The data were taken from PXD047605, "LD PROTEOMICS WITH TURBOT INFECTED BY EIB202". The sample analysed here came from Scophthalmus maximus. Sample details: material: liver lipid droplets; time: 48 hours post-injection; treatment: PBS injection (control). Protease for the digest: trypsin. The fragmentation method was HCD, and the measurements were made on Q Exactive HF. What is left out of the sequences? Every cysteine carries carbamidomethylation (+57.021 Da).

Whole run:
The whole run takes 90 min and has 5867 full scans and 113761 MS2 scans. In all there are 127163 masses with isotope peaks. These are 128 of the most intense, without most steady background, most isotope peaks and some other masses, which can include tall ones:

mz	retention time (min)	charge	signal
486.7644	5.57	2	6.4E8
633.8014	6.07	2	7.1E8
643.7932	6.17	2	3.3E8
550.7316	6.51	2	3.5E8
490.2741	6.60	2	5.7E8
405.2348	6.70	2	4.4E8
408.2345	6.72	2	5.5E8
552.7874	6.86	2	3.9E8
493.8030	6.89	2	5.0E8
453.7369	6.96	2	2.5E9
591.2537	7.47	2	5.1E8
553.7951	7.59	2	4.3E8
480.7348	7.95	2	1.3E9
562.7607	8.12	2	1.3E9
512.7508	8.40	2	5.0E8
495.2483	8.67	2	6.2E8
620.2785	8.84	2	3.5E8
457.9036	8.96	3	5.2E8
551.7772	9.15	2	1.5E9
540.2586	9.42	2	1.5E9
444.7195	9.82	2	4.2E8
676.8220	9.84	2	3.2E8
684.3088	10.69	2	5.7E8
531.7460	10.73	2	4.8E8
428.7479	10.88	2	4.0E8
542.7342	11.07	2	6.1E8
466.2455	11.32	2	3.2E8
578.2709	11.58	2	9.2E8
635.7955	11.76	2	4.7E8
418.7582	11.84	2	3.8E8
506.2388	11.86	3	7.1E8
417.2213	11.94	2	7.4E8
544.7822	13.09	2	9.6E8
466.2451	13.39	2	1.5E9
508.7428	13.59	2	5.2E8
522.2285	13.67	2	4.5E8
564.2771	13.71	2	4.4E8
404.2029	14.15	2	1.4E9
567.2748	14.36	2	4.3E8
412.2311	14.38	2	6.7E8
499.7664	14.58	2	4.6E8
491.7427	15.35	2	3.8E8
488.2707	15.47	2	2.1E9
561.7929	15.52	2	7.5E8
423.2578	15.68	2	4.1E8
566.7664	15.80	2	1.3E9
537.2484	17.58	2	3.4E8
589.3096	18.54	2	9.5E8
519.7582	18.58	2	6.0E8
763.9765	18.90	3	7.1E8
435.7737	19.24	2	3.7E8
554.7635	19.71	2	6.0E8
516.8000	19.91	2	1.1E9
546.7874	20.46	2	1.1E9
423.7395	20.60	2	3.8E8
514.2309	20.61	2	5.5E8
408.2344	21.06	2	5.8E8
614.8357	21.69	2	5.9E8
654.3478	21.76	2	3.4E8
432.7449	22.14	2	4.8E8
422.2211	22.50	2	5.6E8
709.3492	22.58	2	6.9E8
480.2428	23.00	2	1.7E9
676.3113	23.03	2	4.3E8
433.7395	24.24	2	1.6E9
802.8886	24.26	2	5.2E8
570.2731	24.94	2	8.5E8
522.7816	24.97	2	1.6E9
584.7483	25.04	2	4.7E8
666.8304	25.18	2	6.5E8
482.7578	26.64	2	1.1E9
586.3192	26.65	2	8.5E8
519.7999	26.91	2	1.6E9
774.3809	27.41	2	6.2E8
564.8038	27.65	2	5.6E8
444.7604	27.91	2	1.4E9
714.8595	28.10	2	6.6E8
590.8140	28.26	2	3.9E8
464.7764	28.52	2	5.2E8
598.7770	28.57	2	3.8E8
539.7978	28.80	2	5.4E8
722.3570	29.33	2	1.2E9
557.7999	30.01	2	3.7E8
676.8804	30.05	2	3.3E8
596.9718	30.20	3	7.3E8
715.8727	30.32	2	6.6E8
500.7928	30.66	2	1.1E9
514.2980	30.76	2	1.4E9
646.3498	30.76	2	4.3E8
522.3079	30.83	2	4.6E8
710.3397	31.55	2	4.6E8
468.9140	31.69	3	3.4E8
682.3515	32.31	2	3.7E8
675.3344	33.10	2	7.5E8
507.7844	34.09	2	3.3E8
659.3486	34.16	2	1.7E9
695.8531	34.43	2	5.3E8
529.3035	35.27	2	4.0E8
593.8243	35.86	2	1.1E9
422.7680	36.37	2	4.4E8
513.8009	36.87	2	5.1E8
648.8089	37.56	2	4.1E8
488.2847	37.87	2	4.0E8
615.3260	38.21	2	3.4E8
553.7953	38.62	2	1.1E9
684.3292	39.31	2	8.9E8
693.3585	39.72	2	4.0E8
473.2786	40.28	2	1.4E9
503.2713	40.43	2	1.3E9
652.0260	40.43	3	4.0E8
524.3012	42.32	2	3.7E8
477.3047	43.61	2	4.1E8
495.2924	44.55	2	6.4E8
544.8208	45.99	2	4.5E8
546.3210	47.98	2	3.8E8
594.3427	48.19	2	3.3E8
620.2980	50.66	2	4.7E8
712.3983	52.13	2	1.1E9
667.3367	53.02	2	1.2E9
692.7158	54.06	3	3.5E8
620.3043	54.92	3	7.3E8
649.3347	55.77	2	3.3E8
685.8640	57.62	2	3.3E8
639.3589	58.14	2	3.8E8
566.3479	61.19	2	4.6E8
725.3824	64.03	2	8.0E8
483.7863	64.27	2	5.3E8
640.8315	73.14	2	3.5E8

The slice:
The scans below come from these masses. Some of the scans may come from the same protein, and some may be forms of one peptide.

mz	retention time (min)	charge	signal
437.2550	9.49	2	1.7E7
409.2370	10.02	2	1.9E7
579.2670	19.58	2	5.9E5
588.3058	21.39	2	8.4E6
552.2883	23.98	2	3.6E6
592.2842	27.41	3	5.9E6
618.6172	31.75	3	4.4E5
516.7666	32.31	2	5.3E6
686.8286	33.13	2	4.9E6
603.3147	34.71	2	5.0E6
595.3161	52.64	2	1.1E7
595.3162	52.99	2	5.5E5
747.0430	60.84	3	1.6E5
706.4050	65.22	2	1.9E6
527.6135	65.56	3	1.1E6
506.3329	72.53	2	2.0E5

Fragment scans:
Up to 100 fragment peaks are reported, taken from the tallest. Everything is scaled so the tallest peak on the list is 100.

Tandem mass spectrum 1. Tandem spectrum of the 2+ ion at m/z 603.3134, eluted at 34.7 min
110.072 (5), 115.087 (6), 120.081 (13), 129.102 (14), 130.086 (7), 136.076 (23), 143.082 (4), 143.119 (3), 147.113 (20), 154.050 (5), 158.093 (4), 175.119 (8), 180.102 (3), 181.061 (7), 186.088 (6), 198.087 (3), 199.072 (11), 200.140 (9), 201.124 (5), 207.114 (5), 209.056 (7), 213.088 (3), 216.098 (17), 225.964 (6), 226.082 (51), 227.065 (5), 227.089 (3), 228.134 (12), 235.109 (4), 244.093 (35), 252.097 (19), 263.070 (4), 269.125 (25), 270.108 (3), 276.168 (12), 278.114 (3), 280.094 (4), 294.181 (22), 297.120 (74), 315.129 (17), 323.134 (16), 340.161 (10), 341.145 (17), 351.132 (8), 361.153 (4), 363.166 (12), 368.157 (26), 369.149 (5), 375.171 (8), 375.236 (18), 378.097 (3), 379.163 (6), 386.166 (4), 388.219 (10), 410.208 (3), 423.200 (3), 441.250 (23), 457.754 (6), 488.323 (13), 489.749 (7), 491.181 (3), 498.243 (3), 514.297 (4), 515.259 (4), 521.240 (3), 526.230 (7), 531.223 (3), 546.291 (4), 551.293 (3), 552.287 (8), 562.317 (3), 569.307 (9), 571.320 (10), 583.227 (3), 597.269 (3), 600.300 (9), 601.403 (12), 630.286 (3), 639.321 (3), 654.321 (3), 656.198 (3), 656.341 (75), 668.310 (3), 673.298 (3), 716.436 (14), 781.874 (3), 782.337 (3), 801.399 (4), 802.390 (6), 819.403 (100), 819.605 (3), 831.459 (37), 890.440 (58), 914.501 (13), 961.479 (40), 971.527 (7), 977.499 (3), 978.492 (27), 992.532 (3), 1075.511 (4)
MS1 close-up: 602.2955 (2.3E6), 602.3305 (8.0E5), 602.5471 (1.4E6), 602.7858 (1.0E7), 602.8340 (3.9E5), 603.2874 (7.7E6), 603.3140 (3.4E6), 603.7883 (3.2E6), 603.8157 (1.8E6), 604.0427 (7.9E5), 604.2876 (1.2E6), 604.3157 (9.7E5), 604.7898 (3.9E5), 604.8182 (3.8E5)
Possible sequences:
1. GGIM(ox)DDLIVTR (prob. 0.99)
Annotated peaks:
* 158.093 = y1-NH3
* 175.119 = y1
* 200.140 = a3
* 228.134 = b3
* 276.168 = y2
* 375.171 = b4
* 375.236 = y3
* 457.754 = y8-CH4SO++
* 488.323 = y4
* 489.749 = y8++
* 514.297 = y9-CH4SO++
* 546.291 = y9++
* 601.403 = y5
* 716.436 = y6
* 831.459 = y7
* 914.501 = y8-CH4SO
* 961.479 = y8-NH3
* 978.492 = y8
Likely interfering peptide: ENAAYSQFFK, charge 2, m/z 602.79; its peaks: y1 147.113, b2 244.093, y2 294.181, b3 315.129, b4 386.166, y3 441.250, y4 569.307, y5 656.341, y6 819.403, y7 890.440

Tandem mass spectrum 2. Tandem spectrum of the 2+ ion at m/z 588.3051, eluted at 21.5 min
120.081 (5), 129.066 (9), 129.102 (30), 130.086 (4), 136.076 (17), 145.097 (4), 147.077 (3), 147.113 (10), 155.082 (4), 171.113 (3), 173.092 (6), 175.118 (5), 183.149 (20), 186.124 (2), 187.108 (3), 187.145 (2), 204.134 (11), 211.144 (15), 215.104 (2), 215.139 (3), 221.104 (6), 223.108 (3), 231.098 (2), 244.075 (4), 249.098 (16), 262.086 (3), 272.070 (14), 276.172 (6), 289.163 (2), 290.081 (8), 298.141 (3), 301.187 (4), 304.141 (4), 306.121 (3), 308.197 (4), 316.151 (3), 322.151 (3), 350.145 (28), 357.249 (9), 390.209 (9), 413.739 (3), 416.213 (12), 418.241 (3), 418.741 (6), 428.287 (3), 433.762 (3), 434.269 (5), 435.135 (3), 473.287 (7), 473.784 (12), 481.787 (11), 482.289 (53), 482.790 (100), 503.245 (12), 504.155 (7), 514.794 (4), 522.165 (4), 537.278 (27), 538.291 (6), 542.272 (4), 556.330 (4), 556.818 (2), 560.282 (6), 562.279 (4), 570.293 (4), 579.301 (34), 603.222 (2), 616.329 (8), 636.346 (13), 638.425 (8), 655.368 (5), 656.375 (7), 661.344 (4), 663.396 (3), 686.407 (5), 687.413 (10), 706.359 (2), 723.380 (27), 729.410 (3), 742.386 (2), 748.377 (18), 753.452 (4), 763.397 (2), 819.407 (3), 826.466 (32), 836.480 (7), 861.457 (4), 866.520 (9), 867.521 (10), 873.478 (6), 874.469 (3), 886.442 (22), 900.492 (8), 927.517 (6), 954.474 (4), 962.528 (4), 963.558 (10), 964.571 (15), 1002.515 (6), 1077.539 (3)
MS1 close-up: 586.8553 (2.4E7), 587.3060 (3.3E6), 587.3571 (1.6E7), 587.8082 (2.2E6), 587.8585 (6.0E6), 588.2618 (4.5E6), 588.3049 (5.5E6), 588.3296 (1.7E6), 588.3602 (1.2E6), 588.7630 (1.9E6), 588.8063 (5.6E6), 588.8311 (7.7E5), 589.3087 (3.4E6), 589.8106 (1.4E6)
Possible sequences:
1. (pyro)-QHTPILSPDGK (prob. 0.99)
Annotated peaks:
* 129.102 = y1-H2O
* 130.086 = y1-NH3
* 147.113 = y1
* 186.124 = y2-H2O
* 187.108 = y2-NH3
* 204.134 = y2
* 221.104 = a2
* 249.098 = b2
* 322.151 = a3
* 350.145 = b3
* 413.739 = y8++
* 416.213 = y4
* 503.245 = y5
* 542.272 = b5-H2O
* 560.282 = b5
* 579.301 = parent-H2O++
* 616.329 = y6
* 729.410 = y7
* 742.386 = b7-H2O
* 826.466 = y8
* 927.517 = y9
* 954.474 = b9-H2O
Likely interfering peptide: ECYSVFTNR, charge 2, m/z 588.26; its peaks: y1 175.118, y2 289.163, b2 290.081, y3 390.209, y4 537.278, y5 636.346, y6 723.380, y7 886.442

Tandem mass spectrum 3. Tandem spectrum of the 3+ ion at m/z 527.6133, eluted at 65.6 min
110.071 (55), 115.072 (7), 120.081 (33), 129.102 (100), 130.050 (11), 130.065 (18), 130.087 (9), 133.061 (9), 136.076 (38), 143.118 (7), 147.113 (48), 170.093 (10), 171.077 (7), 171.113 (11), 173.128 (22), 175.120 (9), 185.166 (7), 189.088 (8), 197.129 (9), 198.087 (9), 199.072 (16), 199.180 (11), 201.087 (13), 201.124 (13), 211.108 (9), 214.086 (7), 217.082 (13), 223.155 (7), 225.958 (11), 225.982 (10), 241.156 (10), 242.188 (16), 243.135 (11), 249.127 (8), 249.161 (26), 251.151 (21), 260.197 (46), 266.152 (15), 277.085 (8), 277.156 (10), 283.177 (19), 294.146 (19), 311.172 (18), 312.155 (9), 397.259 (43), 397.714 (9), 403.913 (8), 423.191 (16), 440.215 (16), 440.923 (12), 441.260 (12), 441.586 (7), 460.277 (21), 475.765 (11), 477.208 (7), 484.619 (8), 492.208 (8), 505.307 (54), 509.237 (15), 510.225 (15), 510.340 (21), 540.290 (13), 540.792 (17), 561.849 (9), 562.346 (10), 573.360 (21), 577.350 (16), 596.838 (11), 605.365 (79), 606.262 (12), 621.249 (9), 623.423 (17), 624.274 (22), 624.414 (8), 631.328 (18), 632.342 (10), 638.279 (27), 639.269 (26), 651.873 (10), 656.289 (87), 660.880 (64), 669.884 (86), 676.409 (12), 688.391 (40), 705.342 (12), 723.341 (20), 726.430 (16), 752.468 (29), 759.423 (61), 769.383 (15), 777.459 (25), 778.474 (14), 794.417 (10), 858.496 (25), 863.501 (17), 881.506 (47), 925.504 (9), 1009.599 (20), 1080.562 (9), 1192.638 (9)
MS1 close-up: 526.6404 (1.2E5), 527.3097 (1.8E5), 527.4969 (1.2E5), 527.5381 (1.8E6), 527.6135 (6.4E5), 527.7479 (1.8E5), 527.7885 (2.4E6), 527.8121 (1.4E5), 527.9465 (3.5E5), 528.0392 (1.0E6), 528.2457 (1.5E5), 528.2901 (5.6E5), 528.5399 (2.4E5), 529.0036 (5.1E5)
Possible sequences:
1. FM(ox)ESLVVADIAELK (prob. 0.99)
Annotated peaks:
* 120.081 = imm F
* 129.102 = y1-H2O
* 130.087 = y1-NH3
* 147.113 = y1
* 242.188 = y2-H2O
* 260.197 = y2
* 460.277 = y4
* 573.360 = y5
* 606.262 = b5-H2O
* 624.274 = b5
* 688.391 = y6
* 723.341 = b6
* 759.423 = y7
* 858.496 = y8

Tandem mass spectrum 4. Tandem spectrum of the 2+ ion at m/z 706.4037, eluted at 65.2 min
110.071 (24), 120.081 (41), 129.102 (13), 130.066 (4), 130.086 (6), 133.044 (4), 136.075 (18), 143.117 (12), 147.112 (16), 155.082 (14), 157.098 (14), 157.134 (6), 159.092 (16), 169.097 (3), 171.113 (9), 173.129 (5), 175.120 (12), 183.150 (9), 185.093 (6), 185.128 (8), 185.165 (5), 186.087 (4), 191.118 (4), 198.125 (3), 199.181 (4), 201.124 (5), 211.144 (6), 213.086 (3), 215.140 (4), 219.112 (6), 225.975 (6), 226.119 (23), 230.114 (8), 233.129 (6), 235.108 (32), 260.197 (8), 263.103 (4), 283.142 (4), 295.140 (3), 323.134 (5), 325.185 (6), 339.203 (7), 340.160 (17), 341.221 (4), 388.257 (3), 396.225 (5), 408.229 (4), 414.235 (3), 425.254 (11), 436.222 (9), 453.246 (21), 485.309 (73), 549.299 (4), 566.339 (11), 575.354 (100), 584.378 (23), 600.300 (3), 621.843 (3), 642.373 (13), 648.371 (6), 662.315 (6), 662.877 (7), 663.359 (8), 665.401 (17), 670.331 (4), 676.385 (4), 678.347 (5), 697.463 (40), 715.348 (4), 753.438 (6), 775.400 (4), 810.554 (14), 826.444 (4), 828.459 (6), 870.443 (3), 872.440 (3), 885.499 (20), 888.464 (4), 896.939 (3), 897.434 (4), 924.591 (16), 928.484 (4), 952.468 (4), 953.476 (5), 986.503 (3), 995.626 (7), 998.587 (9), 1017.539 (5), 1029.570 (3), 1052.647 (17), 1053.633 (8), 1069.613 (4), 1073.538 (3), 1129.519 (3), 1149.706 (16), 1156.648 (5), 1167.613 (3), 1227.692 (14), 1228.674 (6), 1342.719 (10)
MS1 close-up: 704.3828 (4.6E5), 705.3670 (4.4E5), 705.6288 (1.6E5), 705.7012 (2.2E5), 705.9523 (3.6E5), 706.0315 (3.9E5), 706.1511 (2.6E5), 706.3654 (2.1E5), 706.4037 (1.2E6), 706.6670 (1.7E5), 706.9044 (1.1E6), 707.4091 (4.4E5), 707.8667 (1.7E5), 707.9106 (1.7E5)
Possible sequences:
1. DFPGANIIVPQIK (prob. 0.99)
Annotated peaks:
* 120.081 = imm F
* 129.102 = y1-H2O
* 130.086 = y1-NH3
* 147.112 = y1
* 155.082 = int PG
* 186.087 = int AN
* 198.125 = int PQ-CO
* 226.119 = int PQ
* 235.108 = a2
* 260.197 = y2
* 263.103 = b2
* 325.185 = int VPQ
* 339.203 = int PQI
* 340.160 = int PGAN
* 341.221 = int NII
* 388.257 = y3
* 453.246 = int PGANI
* 485.309 = y4
* 575.354 = y11++
* 584.378 = y5
* 697.463 = y6
* 715.348 = b7
* 810.554 = y7
* 924.591 = y8
* 995.626 = y9
* 1052.647 = y10
* 1149.706 = y11

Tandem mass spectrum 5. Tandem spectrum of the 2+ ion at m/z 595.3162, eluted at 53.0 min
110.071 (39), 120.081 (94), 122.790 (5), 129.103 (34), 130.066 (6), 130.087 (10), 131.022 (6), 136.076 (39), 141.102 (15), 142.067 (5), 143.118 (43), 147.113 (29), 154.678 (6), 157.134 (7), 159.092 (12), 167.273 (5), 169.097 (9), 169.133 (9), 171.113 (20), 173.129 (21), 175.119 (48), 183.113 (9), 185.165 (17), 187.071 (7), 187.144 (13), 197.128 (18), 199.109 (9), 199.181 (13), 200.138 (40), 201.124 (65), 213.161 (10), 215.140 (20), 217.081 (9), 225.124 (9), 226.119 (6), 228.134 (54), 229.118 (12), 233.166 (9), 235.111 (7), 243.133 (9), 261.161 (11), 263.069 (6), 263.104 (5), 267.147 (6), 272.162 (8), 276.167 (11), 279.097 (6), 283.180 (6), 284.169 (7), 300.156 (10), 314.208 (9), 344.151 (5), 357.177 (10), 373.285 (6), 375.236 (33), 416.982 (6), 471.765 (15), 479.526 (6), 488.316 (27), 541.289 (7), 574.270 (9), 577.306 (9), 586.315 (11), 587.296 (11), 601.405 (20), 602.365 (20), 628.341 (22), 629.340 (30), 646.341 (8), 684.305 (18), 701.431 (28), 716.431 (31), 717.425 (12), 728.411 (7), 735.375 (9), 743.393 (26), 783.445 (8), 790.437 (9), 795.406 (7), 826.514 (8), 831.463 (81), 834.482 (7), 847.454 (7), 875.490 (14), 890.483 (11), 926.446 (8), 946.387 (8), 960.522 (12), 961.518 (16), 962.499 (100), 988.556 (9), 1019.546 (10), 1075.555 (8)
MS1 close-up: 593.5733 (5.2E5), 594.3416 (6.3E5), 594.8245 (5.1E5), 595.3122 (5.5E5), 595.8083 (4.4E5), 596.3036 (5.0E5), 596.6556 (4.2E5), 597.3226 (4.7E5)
Compared with scan 1, the neutral mass is about 15.99 Da lighter. The peaks in common include that scan's b3, y1, y2, y3, y4, y5, y6 and y7. Shifted by that mass: that scan's y8 to 962.499.
Possible sequences:
1. GGIMDDLIVTR (prob. 0.99)
Annotated peaks:
* 175.119 = y1
* 200.138 = a3
* 228.134 = b3
* 276.167 = y2
* 314.208 = int IVT
* 375.236 = y3
* 488.316 = y4
* 586.315 = parent-H2O++
* 601.405 = y5
* 684.305 = b7-H2O
* 716.431 = y6
* 831.463 = y7
* 962.499 = y8

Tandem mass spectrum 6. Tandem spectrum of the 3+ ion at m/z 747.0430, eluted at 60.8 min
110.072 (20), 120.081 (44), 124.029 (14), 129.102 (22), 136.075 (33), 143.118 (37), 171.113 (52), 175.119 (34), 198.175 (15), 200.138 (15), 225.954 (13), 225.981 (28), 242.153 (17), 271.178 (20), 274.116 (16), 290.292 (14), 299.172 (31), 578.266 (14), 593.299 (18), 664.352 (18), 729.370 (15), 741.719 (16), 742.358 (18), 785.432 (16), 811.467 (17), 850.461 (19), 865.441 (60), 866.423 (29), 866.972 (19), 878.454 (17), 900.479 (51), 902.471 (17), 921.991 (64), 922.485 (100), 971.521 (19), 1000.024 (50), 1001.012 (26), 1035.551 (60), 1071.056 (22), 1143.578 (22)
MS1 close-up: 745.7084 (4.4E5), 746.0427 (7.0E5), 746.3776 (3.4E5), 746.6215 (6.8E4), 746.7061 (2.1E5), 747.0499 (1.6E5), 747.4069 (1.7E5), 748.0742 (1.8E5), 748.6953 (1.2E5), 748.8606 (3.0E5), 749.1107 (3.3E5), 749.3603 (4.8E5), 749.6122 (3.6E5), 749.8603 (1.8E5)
Possible sequences: no confident match

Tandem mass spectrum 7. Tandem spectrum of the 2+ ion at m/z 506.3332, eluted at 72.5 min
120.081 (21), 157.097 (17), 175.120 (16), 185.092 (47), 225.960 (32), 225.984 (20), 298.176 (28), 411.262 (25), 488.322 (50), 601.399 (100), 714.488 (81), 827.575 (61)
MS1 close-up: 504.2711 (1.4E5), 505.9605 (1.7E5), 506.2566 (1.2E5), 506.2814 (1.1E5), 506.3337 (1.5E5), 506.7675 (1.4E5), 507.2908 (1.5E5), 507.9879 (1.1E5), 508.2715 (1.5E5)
Possible sequences:
1. SPLLLSLLR (prob. 0.99)
Annotated peaks:
* 157.097 = a2
* 175.120 = y1
* 185.092 = b2
* 298.176 = b3
* 411.262 = b4
* 488.322 = y4
* 601.399 = y5
* 714.488 = y6
* 827.575 = y7

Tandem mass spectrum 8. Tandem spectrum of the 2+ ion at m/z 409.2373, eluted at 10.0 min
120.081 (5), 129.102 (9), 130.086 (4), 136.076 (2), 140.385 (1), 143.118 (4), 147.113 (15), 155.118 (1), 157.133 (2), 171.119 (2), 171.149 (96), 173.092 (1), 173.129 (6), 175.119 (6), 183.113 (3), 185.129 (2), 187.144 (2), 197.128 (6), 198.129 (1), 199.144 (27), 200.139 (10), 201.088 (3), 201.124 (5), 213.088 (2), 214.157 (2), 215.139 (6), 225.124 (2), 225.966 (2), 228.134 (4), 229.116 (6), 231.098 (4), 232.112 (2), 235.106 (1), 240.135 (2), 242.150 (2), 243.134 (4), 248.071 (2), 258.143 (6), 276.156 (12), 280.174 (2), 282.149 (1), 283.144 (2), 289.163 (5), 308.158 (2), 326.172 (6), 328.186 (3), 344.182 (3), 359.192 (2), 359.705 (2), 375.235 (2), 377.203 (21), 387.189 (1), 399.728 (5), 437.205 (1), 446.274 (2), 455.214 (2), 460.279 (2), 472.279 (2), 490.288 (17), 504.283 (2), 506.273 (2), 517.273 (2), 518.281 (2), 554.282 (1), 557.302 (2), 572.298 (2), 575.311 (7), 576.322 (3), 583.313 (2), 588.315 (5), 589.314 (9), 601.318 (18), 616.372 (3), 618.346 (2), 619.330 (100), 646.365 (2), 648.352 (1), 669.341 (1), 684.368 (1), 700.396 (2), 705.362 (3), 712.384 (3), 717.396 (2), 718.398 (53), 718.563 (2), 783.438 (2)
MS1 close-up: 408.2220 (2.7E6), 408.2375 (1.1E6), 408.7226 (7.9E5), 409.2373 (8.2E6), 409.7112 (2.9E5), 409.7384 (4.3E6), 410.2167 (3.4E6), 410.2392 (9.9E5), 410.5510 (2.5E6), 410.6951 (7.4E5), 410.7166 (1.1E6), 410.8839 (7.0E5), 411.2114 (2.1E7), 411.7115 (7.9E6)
Possible sequences:
1. VVELTEK (prob. 0.99)
Annotated peaks:
* 129.102 = y1-H2O
* 130.086 = y1-NH3
* 147.113 = y1
* 171.149 = a2
* 187.144 = int LT-CO
* 197.128 = int LT-H2O
* 199.144 = b2
* 201.124 = int VE-CO
* 213.088 = int TE-H2O
* 215.139 = int LT
* 225.124 = int EL-H2O
* 229.116 = int VE
* 231.098 = int TE
* 243.134 = int EL
* 258.143 = y2-H2O
* 276.156 = y2
* 326.172 = int ELT-H2O
* 328.186 = b3
* 344.182 = int ELT
* 359.192 = y3-H2O
* 359.705 = y6++
* 377.203 = y3
* 472.279 = y4-H2O
* 490.288 = y4
* 601.318 = y5-H2O
* 619.330 = y5
* 718.398 = y6

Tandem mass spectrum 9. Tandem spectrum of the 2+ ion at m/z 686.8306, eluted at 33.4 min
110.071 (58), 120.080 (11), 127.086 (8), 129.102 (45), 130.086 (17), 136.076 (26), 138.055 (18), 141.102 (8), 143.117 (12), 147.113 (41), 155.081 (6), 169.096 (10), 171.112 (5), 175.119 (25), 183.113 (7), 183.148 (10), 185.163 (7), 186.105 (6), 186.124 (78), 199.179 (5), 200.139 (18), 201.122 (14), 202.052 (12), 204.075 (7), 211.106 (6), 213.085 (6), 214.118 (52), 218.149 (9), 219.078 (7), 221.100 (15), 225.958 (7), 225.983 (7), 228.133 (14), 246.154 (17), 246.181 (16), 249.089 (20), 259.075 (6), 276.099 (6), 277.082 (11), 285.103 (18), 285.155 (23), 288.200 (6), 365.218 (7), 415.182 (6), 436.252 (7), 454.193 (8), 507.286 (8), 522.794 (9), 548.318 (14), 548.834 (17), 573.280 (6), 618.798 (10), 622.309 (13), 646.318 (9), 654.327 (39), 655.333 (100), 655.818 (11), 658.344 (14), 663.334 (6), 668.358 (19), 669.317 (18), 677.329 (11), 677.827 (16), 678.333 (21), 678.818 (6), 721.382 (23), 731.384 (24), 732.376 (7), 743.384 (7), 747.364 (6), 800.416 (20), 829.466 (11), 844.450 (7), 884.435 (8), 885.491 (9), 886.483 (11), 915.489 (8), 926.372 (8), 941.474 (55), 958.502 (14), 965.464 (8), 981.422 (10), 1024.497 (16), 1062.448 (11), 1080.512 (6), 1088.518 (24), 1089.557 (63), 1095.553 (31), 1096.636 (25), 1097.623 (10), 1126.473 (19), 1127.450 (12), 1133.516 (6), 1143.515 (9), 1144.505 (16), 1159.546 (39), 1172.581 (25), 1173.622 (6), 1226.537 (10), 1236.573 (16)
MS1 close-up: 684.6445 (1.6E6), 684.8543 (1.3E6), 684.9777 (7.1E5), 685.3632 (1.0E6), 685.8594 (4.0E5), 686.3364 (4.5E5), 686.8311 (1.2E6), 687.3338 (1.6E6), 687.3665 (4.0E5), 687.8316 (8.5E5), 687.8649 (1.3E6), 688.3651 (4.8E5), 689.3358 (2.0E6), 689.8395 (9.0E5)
Possible sequences:
1. NVAM(ox)GYVDAAFAK (prob. 0.99)
Annotated peaks:
* 120.080 = imm F
* 129.102 = y1-H2O
* 130.086 = y1-NH3
* 136.076 = imm Y
* 147.113 = y1
* 186.124 = a2
* 200.139 = y2-H2O
* 201.122 = y2-NH3
* 214.118 = b2
* 218.149 = y2
* 276.099 = int AM(ox)G
* 285.155 = b3
* 365.218 = y3
* 436.252 = y4
* 507.286 = y5
* 622.309 = y6
* 677.827 = parent-H2O++
* 678.333 = parent-H2O++ isotope
* 721.382 = y7
* 884.435 = y8
* 941.474 = y9
* 1088.518 = y10
* 1159.546 = y11
* 1226.537 = b12

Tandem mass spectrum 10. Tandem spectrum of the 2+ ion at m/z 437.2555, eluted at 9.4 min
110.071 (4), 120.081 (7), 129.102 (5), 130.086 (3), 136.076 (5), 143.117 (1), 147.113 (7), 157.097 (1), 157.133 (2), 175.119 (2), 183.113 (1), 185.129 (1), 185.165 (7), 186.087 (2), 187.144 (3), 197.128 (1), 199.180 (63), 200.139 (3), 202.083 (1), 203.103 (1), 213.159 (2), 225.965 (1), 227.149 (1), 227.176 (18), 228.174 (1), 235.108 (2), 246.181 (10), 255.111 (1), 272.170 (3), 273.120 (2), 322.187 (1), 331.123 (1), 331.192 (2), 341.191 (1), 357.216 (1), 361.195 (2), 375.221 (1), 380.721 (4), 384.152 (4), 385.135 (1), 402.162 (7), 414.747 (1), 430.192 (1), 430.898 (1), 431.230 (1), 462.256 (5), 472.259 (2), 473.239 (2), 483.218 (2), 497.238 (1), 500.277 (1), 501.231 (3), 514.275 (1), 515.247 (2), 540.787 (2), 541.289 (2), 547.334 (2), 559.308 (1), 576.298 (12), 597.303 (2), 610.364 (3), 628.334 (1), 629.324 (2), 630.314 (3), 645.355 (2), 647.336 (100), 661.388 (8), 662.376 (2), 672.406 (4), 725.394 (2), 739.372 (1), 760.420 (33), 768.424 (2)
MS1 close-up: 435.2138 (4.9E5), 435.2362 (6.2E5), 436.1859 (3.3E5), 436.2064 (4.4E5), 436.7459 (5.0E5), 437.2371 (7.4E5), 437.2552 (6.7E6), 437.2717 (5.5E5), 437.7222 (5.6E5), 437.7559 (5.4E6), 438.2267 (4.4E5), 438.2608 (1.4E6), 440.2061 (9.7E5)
Possible sequences:
1. LLANSEVK (prob. 0.99)
Annotated peaks:
* 129.102 = y1-H2O
* 130.086 = y1-NH3
* 147.113 = y1
* 157.133 = int LA-CO
* 185.129 = int LA
* 186.087 = int AN
* 199.180 = a2
* 202.083 = int NS
* 227.176 = b2
* 246.181 = y2
* 273.120 = int ANS
* 331.123 = int NSE
* 357.216 = y3-H2O
* 375.221 = y3
* 402.162 = int ANSE
* 430.192 = int NSEV
* 462.256 = y4
* 576.298 = y5
* 628.334 = b6
* 629.324 = y6-H2O
* 630.314 = y6-NH3
* 647.336 = y6
* 760.420 = y7

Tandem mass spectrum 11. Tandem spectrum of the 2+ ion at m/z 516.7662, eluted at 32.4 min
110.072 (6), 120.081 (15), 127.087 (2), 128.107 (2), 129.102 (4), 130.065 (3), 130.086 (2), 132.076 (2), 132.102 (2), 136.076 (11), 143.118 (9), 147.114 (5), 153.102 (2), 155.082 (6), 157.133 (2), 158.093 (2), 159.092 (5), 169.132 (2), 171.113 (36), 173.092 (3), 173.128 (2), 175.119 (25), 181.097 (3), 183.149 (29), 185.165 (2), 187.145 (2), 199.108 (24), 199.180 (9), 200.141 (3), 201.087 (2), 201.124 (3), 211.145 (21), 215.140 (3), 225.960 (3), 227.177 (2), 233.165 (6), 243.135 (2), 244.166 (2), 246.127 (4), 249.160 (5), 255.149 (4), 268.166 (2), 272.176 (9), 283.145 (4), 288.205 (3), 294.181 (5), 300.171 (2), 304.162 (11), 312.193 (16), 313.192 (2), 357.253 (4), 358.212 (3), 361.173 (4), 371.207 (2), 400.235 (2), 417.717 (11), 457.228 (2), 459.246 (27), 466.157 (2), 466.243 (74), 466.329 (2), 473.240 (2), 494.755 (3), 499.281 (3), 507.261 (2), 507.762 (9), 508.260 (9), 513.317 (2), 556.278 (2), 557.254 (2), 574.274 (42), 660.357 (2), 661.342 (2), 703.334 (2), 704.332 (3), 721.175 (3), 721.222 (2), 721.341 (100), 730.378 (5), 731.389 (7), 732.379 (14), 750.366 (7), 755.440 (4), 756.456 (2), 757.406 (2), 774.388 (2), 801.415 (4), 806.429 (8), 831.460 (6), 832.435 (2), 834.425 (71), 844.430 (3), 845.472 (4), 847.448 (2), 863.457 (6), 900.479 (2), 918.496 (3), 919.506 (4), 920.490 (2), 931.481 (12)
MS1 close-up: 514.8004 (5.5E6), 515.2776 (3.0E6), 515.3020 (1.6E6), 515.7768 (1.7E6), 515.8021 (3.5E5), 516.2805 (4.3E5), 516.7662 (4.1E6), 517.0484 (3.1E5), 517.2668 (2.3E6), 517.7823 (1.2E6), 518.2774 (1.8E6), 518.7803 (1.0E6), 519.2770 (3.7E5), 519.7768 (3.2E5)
Possible sequences:
1. TPLFDFHR (prob. 0.99)
Annotated peaks:
* 110.072 = imm H
* 120.081 = imm F
* 158.093 = y1-NH3
* 171.113 = a2
* 175.119 = y1
* 181.097 = b2-H2O
* 183.149 = int PL-CO
* 199.108 = b2
* 211.145 = int PL
* 294.181 = b3-H2O
* 312.193 = b3
* 358.212 = int PLF
* 361.173 = y5++
* 417.717 = y6++
* 459.246 = y3
* 466.243 = y7++
* 473.240 = int PLFD
* 507.762 = parent-H2O++
* 508.260 = parent-H2O++ isotope
* 556.278 = b5-H2O
* 574.274 = y4
* 834.425 = y6
* 931.481 = y7

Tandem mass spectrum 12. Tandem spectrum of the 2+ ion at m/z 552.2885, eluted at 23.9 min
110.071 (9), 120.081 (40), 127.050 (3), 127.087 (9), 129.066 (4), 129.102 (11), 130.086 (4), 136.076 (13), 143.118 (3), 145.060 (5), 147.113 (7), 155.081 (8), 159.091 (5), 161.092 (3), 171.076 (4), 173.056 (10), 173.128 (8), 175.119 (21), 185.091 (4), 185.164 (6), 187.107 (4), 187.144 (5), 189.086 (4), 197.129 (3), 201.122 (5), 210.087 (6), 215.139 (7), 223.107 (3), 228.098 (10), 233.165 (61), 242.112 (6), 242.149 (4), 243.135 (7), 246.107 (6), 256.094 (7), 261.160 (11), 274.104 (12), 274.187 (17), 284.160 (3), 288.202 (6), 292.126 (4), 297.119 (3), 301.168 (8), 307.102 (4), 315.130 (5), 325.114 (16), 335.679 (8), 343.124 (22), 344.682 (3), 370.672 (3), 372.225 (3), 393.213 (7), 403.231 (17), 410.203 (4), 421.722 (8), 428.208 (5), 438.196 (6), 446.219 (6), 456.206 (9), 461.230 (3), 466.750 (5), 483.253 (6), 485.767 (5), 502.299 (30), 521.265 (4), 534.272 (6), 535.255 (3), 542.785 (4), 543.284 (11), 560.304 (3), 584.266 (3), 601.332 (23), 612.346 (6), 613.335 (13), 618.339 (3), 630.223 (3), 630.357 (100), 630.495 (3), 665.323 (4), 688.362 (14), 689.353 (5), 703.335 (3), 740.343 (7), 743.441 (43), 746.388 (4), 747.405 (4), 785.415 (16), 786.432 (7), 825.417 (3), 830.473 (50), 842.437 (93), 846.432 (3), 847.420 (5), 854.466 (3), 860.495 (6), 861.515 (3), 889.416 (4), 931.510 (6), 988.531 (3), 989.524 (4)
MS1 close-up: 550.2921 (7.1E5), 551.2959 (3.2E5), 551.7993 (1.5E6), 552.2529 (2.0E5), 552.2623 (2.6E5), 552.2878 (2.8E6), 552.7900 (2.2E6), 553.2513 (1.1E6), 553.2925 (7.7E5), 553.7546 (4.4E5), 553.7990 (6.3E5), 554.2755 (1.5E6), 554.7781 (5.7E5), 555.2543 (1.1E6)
Possible sequences:
1. N(deam)GTSIQVEVR (prob. 0.98)
Annotated peaks:
* 145.060 = a2
* 173.056 = b2
* 175.119 = y1
* 246.107 = a3
* 256.094 = b3-H2O
* 274.104 = b3
* 274.187 = y2
* 343.124 = b4-H2O
* 372.225 = y6++
* 403.231 = y3
* 456.206 = b5-H2O
* 485.767 = y9-H2O++
* 502.299 = y4
* 543.284 = parent-H2O++
* 584.266 = b6-H2O
* 612.346 = y5-H2O
* 613.335 = y5-NH3
* 630.357 = y5
* 743.441 = y6
* 830.473 = y7

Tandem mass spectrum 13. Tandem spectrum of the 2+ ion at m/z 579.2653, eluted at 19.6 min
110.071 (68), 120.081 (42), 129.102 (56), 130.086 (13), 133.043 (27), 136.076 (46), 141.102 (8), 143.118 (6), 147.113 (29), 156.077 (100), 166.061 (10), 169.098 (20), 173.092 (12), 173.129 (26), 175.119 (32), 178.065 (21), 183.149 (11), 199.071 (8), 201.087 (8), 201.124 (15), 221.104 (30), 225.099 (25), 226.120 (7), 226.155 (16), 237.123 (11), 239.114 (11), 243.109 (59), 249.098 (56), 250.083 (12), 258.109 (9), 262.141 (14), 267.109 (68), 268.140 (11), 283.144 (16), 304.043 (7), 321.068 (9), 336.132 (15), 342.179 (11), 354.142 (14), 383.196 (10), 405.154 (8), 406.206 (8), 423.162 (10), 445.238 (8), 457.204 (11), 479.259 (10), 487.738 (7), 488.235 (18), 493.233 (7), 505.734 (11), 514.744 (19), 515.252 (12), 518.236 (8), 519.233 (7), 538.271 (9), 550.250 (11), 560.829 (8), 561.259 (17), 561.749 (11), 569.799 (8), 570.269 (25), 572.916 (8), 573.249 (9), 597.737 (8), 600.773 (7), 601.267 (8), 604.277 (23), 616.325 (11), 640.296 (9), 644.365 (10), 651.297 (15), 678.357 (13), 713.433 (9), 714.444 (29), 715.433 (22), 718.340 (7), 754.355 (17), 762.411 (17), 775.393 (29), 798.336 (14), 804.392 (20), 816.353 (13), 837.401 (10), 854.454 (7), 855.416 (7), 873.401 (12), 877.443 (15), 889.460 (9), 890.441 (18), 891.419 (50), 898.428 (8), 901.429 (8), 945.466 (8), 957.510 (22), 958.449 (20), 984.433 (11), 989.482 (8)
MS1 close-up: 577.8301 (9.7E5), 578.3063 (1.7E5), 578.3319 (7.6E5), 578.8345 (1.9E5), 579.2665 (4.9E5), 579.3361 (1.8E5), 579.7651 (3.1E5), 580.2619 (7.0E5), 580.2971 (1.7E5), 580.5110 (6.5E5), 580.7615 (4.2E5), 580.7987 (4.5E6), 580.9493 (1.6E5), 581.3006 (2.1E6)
Possible sequences:
1. EHSSIFDVSH (prob. 0.99)
Annotated peaks:
* 110.071 = imm H
* 120.081 = imm F
* 156.077 = y1
* 173.129 = int SI-CO
* 201.124 = int SI
* 225.099 = y2-H2O
* 239.114 = a2
* 243.109 = y2
* 249.098 = b2-H2O
* 267.109 = b2
* 336.132 = b3-H2O
* 342.179 = y3
* 354.142 = b3
* 423.162 = b4-H2O
* 457.204 = y4
* 505.734 = y9-H2O++
* 514.744 = y9++
* 604.277 = y5
* 798.336 = b7-H2O
* 804.392 = y7
* 816.353 = b7
* 873.401 = y8-H2O
* 891.419 = y8
* 984.433 = b9-H2O

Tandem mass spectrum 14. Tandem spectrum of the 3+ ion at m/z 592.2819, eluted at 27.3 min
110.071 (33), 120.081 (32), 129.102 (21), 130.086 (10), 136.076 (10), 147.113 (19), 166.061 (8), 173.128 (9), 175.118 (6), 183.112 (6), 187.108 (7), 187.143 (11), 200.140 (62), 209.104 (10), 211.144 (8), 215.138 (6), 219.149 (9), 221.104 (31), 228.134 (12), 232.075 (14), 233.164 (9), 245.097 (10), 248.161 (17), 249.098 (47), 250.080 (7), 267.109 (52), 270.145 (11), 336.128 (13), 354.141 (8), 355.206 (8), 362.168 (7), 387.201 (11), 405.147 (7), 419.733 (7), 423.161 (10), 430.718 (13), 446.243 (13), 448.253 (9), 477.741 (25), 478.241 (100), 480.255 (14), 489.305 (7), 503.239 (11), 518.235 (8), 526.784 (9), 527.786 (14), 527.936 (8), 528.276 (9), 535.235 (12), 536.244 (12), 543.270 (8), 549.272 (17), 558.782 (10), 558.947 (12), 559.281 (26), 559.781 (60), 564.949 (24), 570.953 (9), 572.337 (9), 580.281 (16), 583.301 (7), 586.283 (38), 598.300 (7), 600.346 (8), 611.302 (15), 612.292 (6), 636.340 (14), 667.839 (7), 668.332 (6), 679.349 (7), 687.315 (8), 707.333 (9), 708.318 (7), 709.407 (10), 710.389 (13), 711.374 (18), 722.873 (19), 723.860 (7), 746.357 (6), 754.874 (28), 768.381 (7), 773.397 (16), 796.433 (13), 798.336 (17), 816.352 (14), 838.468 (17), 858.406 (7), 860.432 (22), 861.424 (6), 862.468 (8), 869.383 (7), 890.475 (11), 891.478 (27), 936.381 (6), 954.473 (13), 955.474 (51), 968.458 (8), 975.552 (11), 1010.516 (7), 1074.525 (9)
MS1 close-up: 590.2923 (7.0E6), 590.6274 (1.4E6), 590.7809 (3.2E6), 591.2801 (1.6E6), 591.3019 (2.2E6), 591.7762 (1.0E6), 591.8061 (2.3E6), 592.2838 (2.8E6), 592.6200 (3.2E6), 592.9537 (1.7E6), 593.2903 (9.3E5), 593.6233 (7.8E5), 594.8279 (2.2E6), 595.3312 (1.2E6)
Against scan 13, this peptide measures about 617.31 Da heavier. Recurring here: scan 13's b2, b3 and b7. Shifted by that mass: that scan's y1 to 773.397 (y6 here), y2 to 860.432 (y7 here), y4 to 1074.525 (y9 here).
Possible sequences:
1. EHSSIFDVSHM(ox)LQTK (prob. 0.90)
Annotated peaks:
* 110.071 = imm H
* 120.081 = imm F
* 129.102 = y1-H2O
* 130.086 = y1-NH3
* 147.113 = y1
* 248.161 = y2
* 249.098 = b2-H2O
* 267.109 = b2
* 336.128 = b3-H2O
* 354.141 = b3
* 355.206 = y6-CH4SO++
* 362.168 = int FDV
* 387.201 = y6++
* 423.161 = b4-H2O
* 430.718 = y7++
* 448.253 = y8-CH4SO++
* 480.255 = y8++
* 489.305 = y4
* 536.244 = b5-H2O
* 549.272 = y14+++
* 570.953 = parent-CH4SO+++
* 572.337 = y5-CH4SO
* 586.283 = parent-H2O+++
* 611.302 = y10++
* 636.340 = y5
* 667.839 = y11++
* 722.873 = y13-CH4SO++
* 746.357 = y13-NH3++
* 754.874 = y13++
* 773.397 = y6
* 796.433 = y7-CH4SO
* 798.336 = b7-H2O
* 816.352 = b7
* 860.432 = y7
* 1074.525 = y9

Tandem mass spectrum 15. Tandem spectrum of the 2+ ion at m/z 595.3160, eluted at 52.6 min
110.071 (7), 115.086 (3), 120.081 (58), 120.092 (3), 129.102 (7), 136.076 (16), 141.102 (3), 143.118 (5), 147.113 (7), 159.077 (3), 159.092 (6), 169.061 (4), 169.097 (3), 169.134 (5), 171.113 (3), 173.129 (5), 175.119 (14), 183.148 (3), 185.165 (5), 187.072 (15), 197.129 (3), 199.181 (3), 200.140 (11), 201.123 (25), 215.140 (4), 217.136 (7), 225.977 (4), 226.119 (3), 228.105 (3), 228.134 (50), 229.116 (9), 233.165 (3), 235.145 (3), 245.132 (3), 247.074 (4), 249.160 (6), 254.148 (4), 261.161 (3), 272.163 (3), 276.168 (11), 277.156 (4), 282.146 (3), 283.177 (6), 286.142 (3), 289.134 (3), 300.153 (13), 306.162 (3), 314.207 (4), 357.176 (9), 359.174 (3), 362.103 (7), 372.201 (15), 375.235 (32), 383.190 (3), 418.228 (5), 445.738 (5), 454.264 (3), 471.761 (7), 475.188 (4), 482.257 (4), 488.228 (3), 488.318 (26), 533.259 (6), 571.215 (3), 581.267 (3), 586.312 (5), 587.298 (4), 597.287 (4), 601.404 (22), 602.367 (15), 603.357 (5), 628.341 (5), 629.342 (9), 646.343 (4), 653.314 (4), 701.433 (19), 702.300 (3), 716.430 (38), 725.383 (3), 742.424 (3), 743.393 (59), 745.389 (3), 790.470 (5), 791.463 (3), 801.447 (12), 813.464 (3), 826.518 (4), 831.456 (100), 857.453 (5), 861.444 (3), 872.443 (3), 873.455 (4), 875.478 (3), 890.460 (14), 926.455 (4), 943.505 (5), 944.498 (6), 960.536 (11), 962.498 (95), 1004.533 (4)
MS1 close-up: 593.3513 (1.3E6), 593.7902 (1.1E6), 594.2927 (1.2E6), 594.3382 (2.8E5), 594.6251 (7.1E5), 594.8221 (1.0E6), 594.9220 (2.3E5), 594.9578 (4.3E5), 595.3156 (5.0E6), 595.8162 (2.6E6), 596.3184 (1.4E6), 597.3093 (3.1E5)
Same precursor as scan 5 and at about the same time. Shared peaks include scan 5's y1, y2, y3, y4, y5, y6, y7 and y8.
Possible sequences:
1. GGIMDDLIVTR (prob. 0.99)
Annotated peaks:
* 143.118 = int GI-CO
* 171.113 = int GI
* 173.129 = int VT-CO
* 175.119 = y1
* 200.140 = a3
* 201.123 = int VT
* 217.136 = int IM-CO
* 228.134 = b3
* 245.132 = int IM
* 247.074 = int MD
* 276.168 = y2
* 314.207 = int IVT
* 359.174 = b4
* 362.103 = int MDD
* 375.235 = y3
* 475.188 = int IMDD
* 488.318 = y4
* 571.215 = b6-H2O
* 586.312 = parent-H2O++
* 601.404 = y5
* 716.430 = y6
* 831.456 = y7
* 962.498 = y8

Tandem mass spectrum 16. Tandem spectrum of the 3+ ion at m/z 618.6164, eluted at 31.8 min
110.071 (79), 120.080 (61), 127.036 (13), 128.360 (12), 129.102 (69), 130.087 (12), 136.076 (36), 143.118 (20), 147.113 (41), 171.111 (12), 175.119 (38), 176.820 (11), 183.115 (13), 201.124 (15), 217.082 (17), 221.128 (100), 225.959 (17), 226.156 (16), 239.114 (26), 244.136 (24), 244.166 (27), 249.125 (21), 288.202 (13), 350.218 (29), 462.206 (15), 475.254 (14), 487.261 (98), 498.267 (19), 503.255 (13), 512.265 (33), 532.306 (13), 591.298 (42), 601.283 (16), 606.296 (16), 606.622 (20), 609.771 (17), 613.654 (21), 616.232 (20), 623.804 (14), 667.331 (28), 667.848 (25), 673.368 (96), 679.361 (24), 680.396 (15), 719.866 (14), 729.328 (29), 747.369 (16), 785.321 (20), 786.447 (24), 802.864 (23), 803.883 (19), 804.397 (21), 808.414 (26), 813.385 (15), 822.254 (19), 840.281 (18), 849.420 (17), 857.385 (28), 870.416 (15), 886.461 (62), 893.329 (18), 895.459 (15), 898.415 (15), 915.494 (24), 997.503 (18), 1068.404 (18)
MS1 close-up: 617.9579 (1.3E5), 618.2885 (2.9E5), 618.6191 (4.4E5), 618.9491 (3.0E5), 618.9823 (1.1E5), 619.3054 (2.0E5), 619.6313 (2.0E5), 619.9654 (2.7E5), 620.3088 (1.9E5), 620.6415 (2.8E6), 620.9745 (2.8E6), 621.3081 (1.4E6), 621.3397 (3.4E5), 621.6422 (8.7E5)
Possible sequences:
1. CGYTGEDGVEISVPQSR (prob. 0.90)
Annotated peaks:
* 136.076 = imm Y
* 175.119 = y1
* 244.136 = y4++
* 487.261 = y4
* 673.368 = y6
* 786.447 = y7
* 840.281 = b8
* 915.494 = y8
* 1068.404 = b10

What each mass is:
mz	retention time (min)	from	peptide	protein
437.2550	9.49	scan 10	LLANSEVK	amt
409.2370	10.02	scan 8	VVELTEK	amt
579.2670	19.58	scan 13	EHSSIFDVSH	amt
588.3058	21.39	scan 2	(pyro)-QHTPILSPDGK	amt
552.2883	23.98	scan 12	N(deam)GTSIQVEVR	amt
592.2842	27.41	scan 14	EHSSIFDVSHM(ox)LQTK	amt
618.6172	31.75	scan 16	CGYTGEDGVEISVPQSR	amt
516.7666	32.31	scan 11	TPLFDFHR	amt
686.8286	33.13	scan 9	NVAM(ox)GYVDAAFAK	amt
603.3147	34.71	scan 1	GGIM(ox)DDLIVTR	amt
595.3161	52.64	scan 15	GGIMDDLIVTR	amt
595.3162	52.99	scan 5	GGIMDDLIVTR	amt
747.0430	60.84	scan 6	unknown	-
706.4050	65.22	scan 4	DFPGANIIVPQIK	amt
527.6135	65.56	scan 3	FM(ox)ESLVVADIAELK	amt
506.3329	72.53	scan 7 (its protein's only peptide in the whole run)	SPLLLSLLR	Putative hamartin-like (A0A2U9BU50) (rests on one peptide)

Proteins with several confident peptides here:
- Scans 1, 2, 3, 4, 5, 8, 9, 10, 11, 12, 13, 14, 15 and 16: 12 peptides of Aminomethyltransferase (amt, A0A2U9C151). These scans cover residues 52-59, 90-104, 113-126, 140-150, 239-270, 317-329, 348-358 and 375-397 of its 418 residues.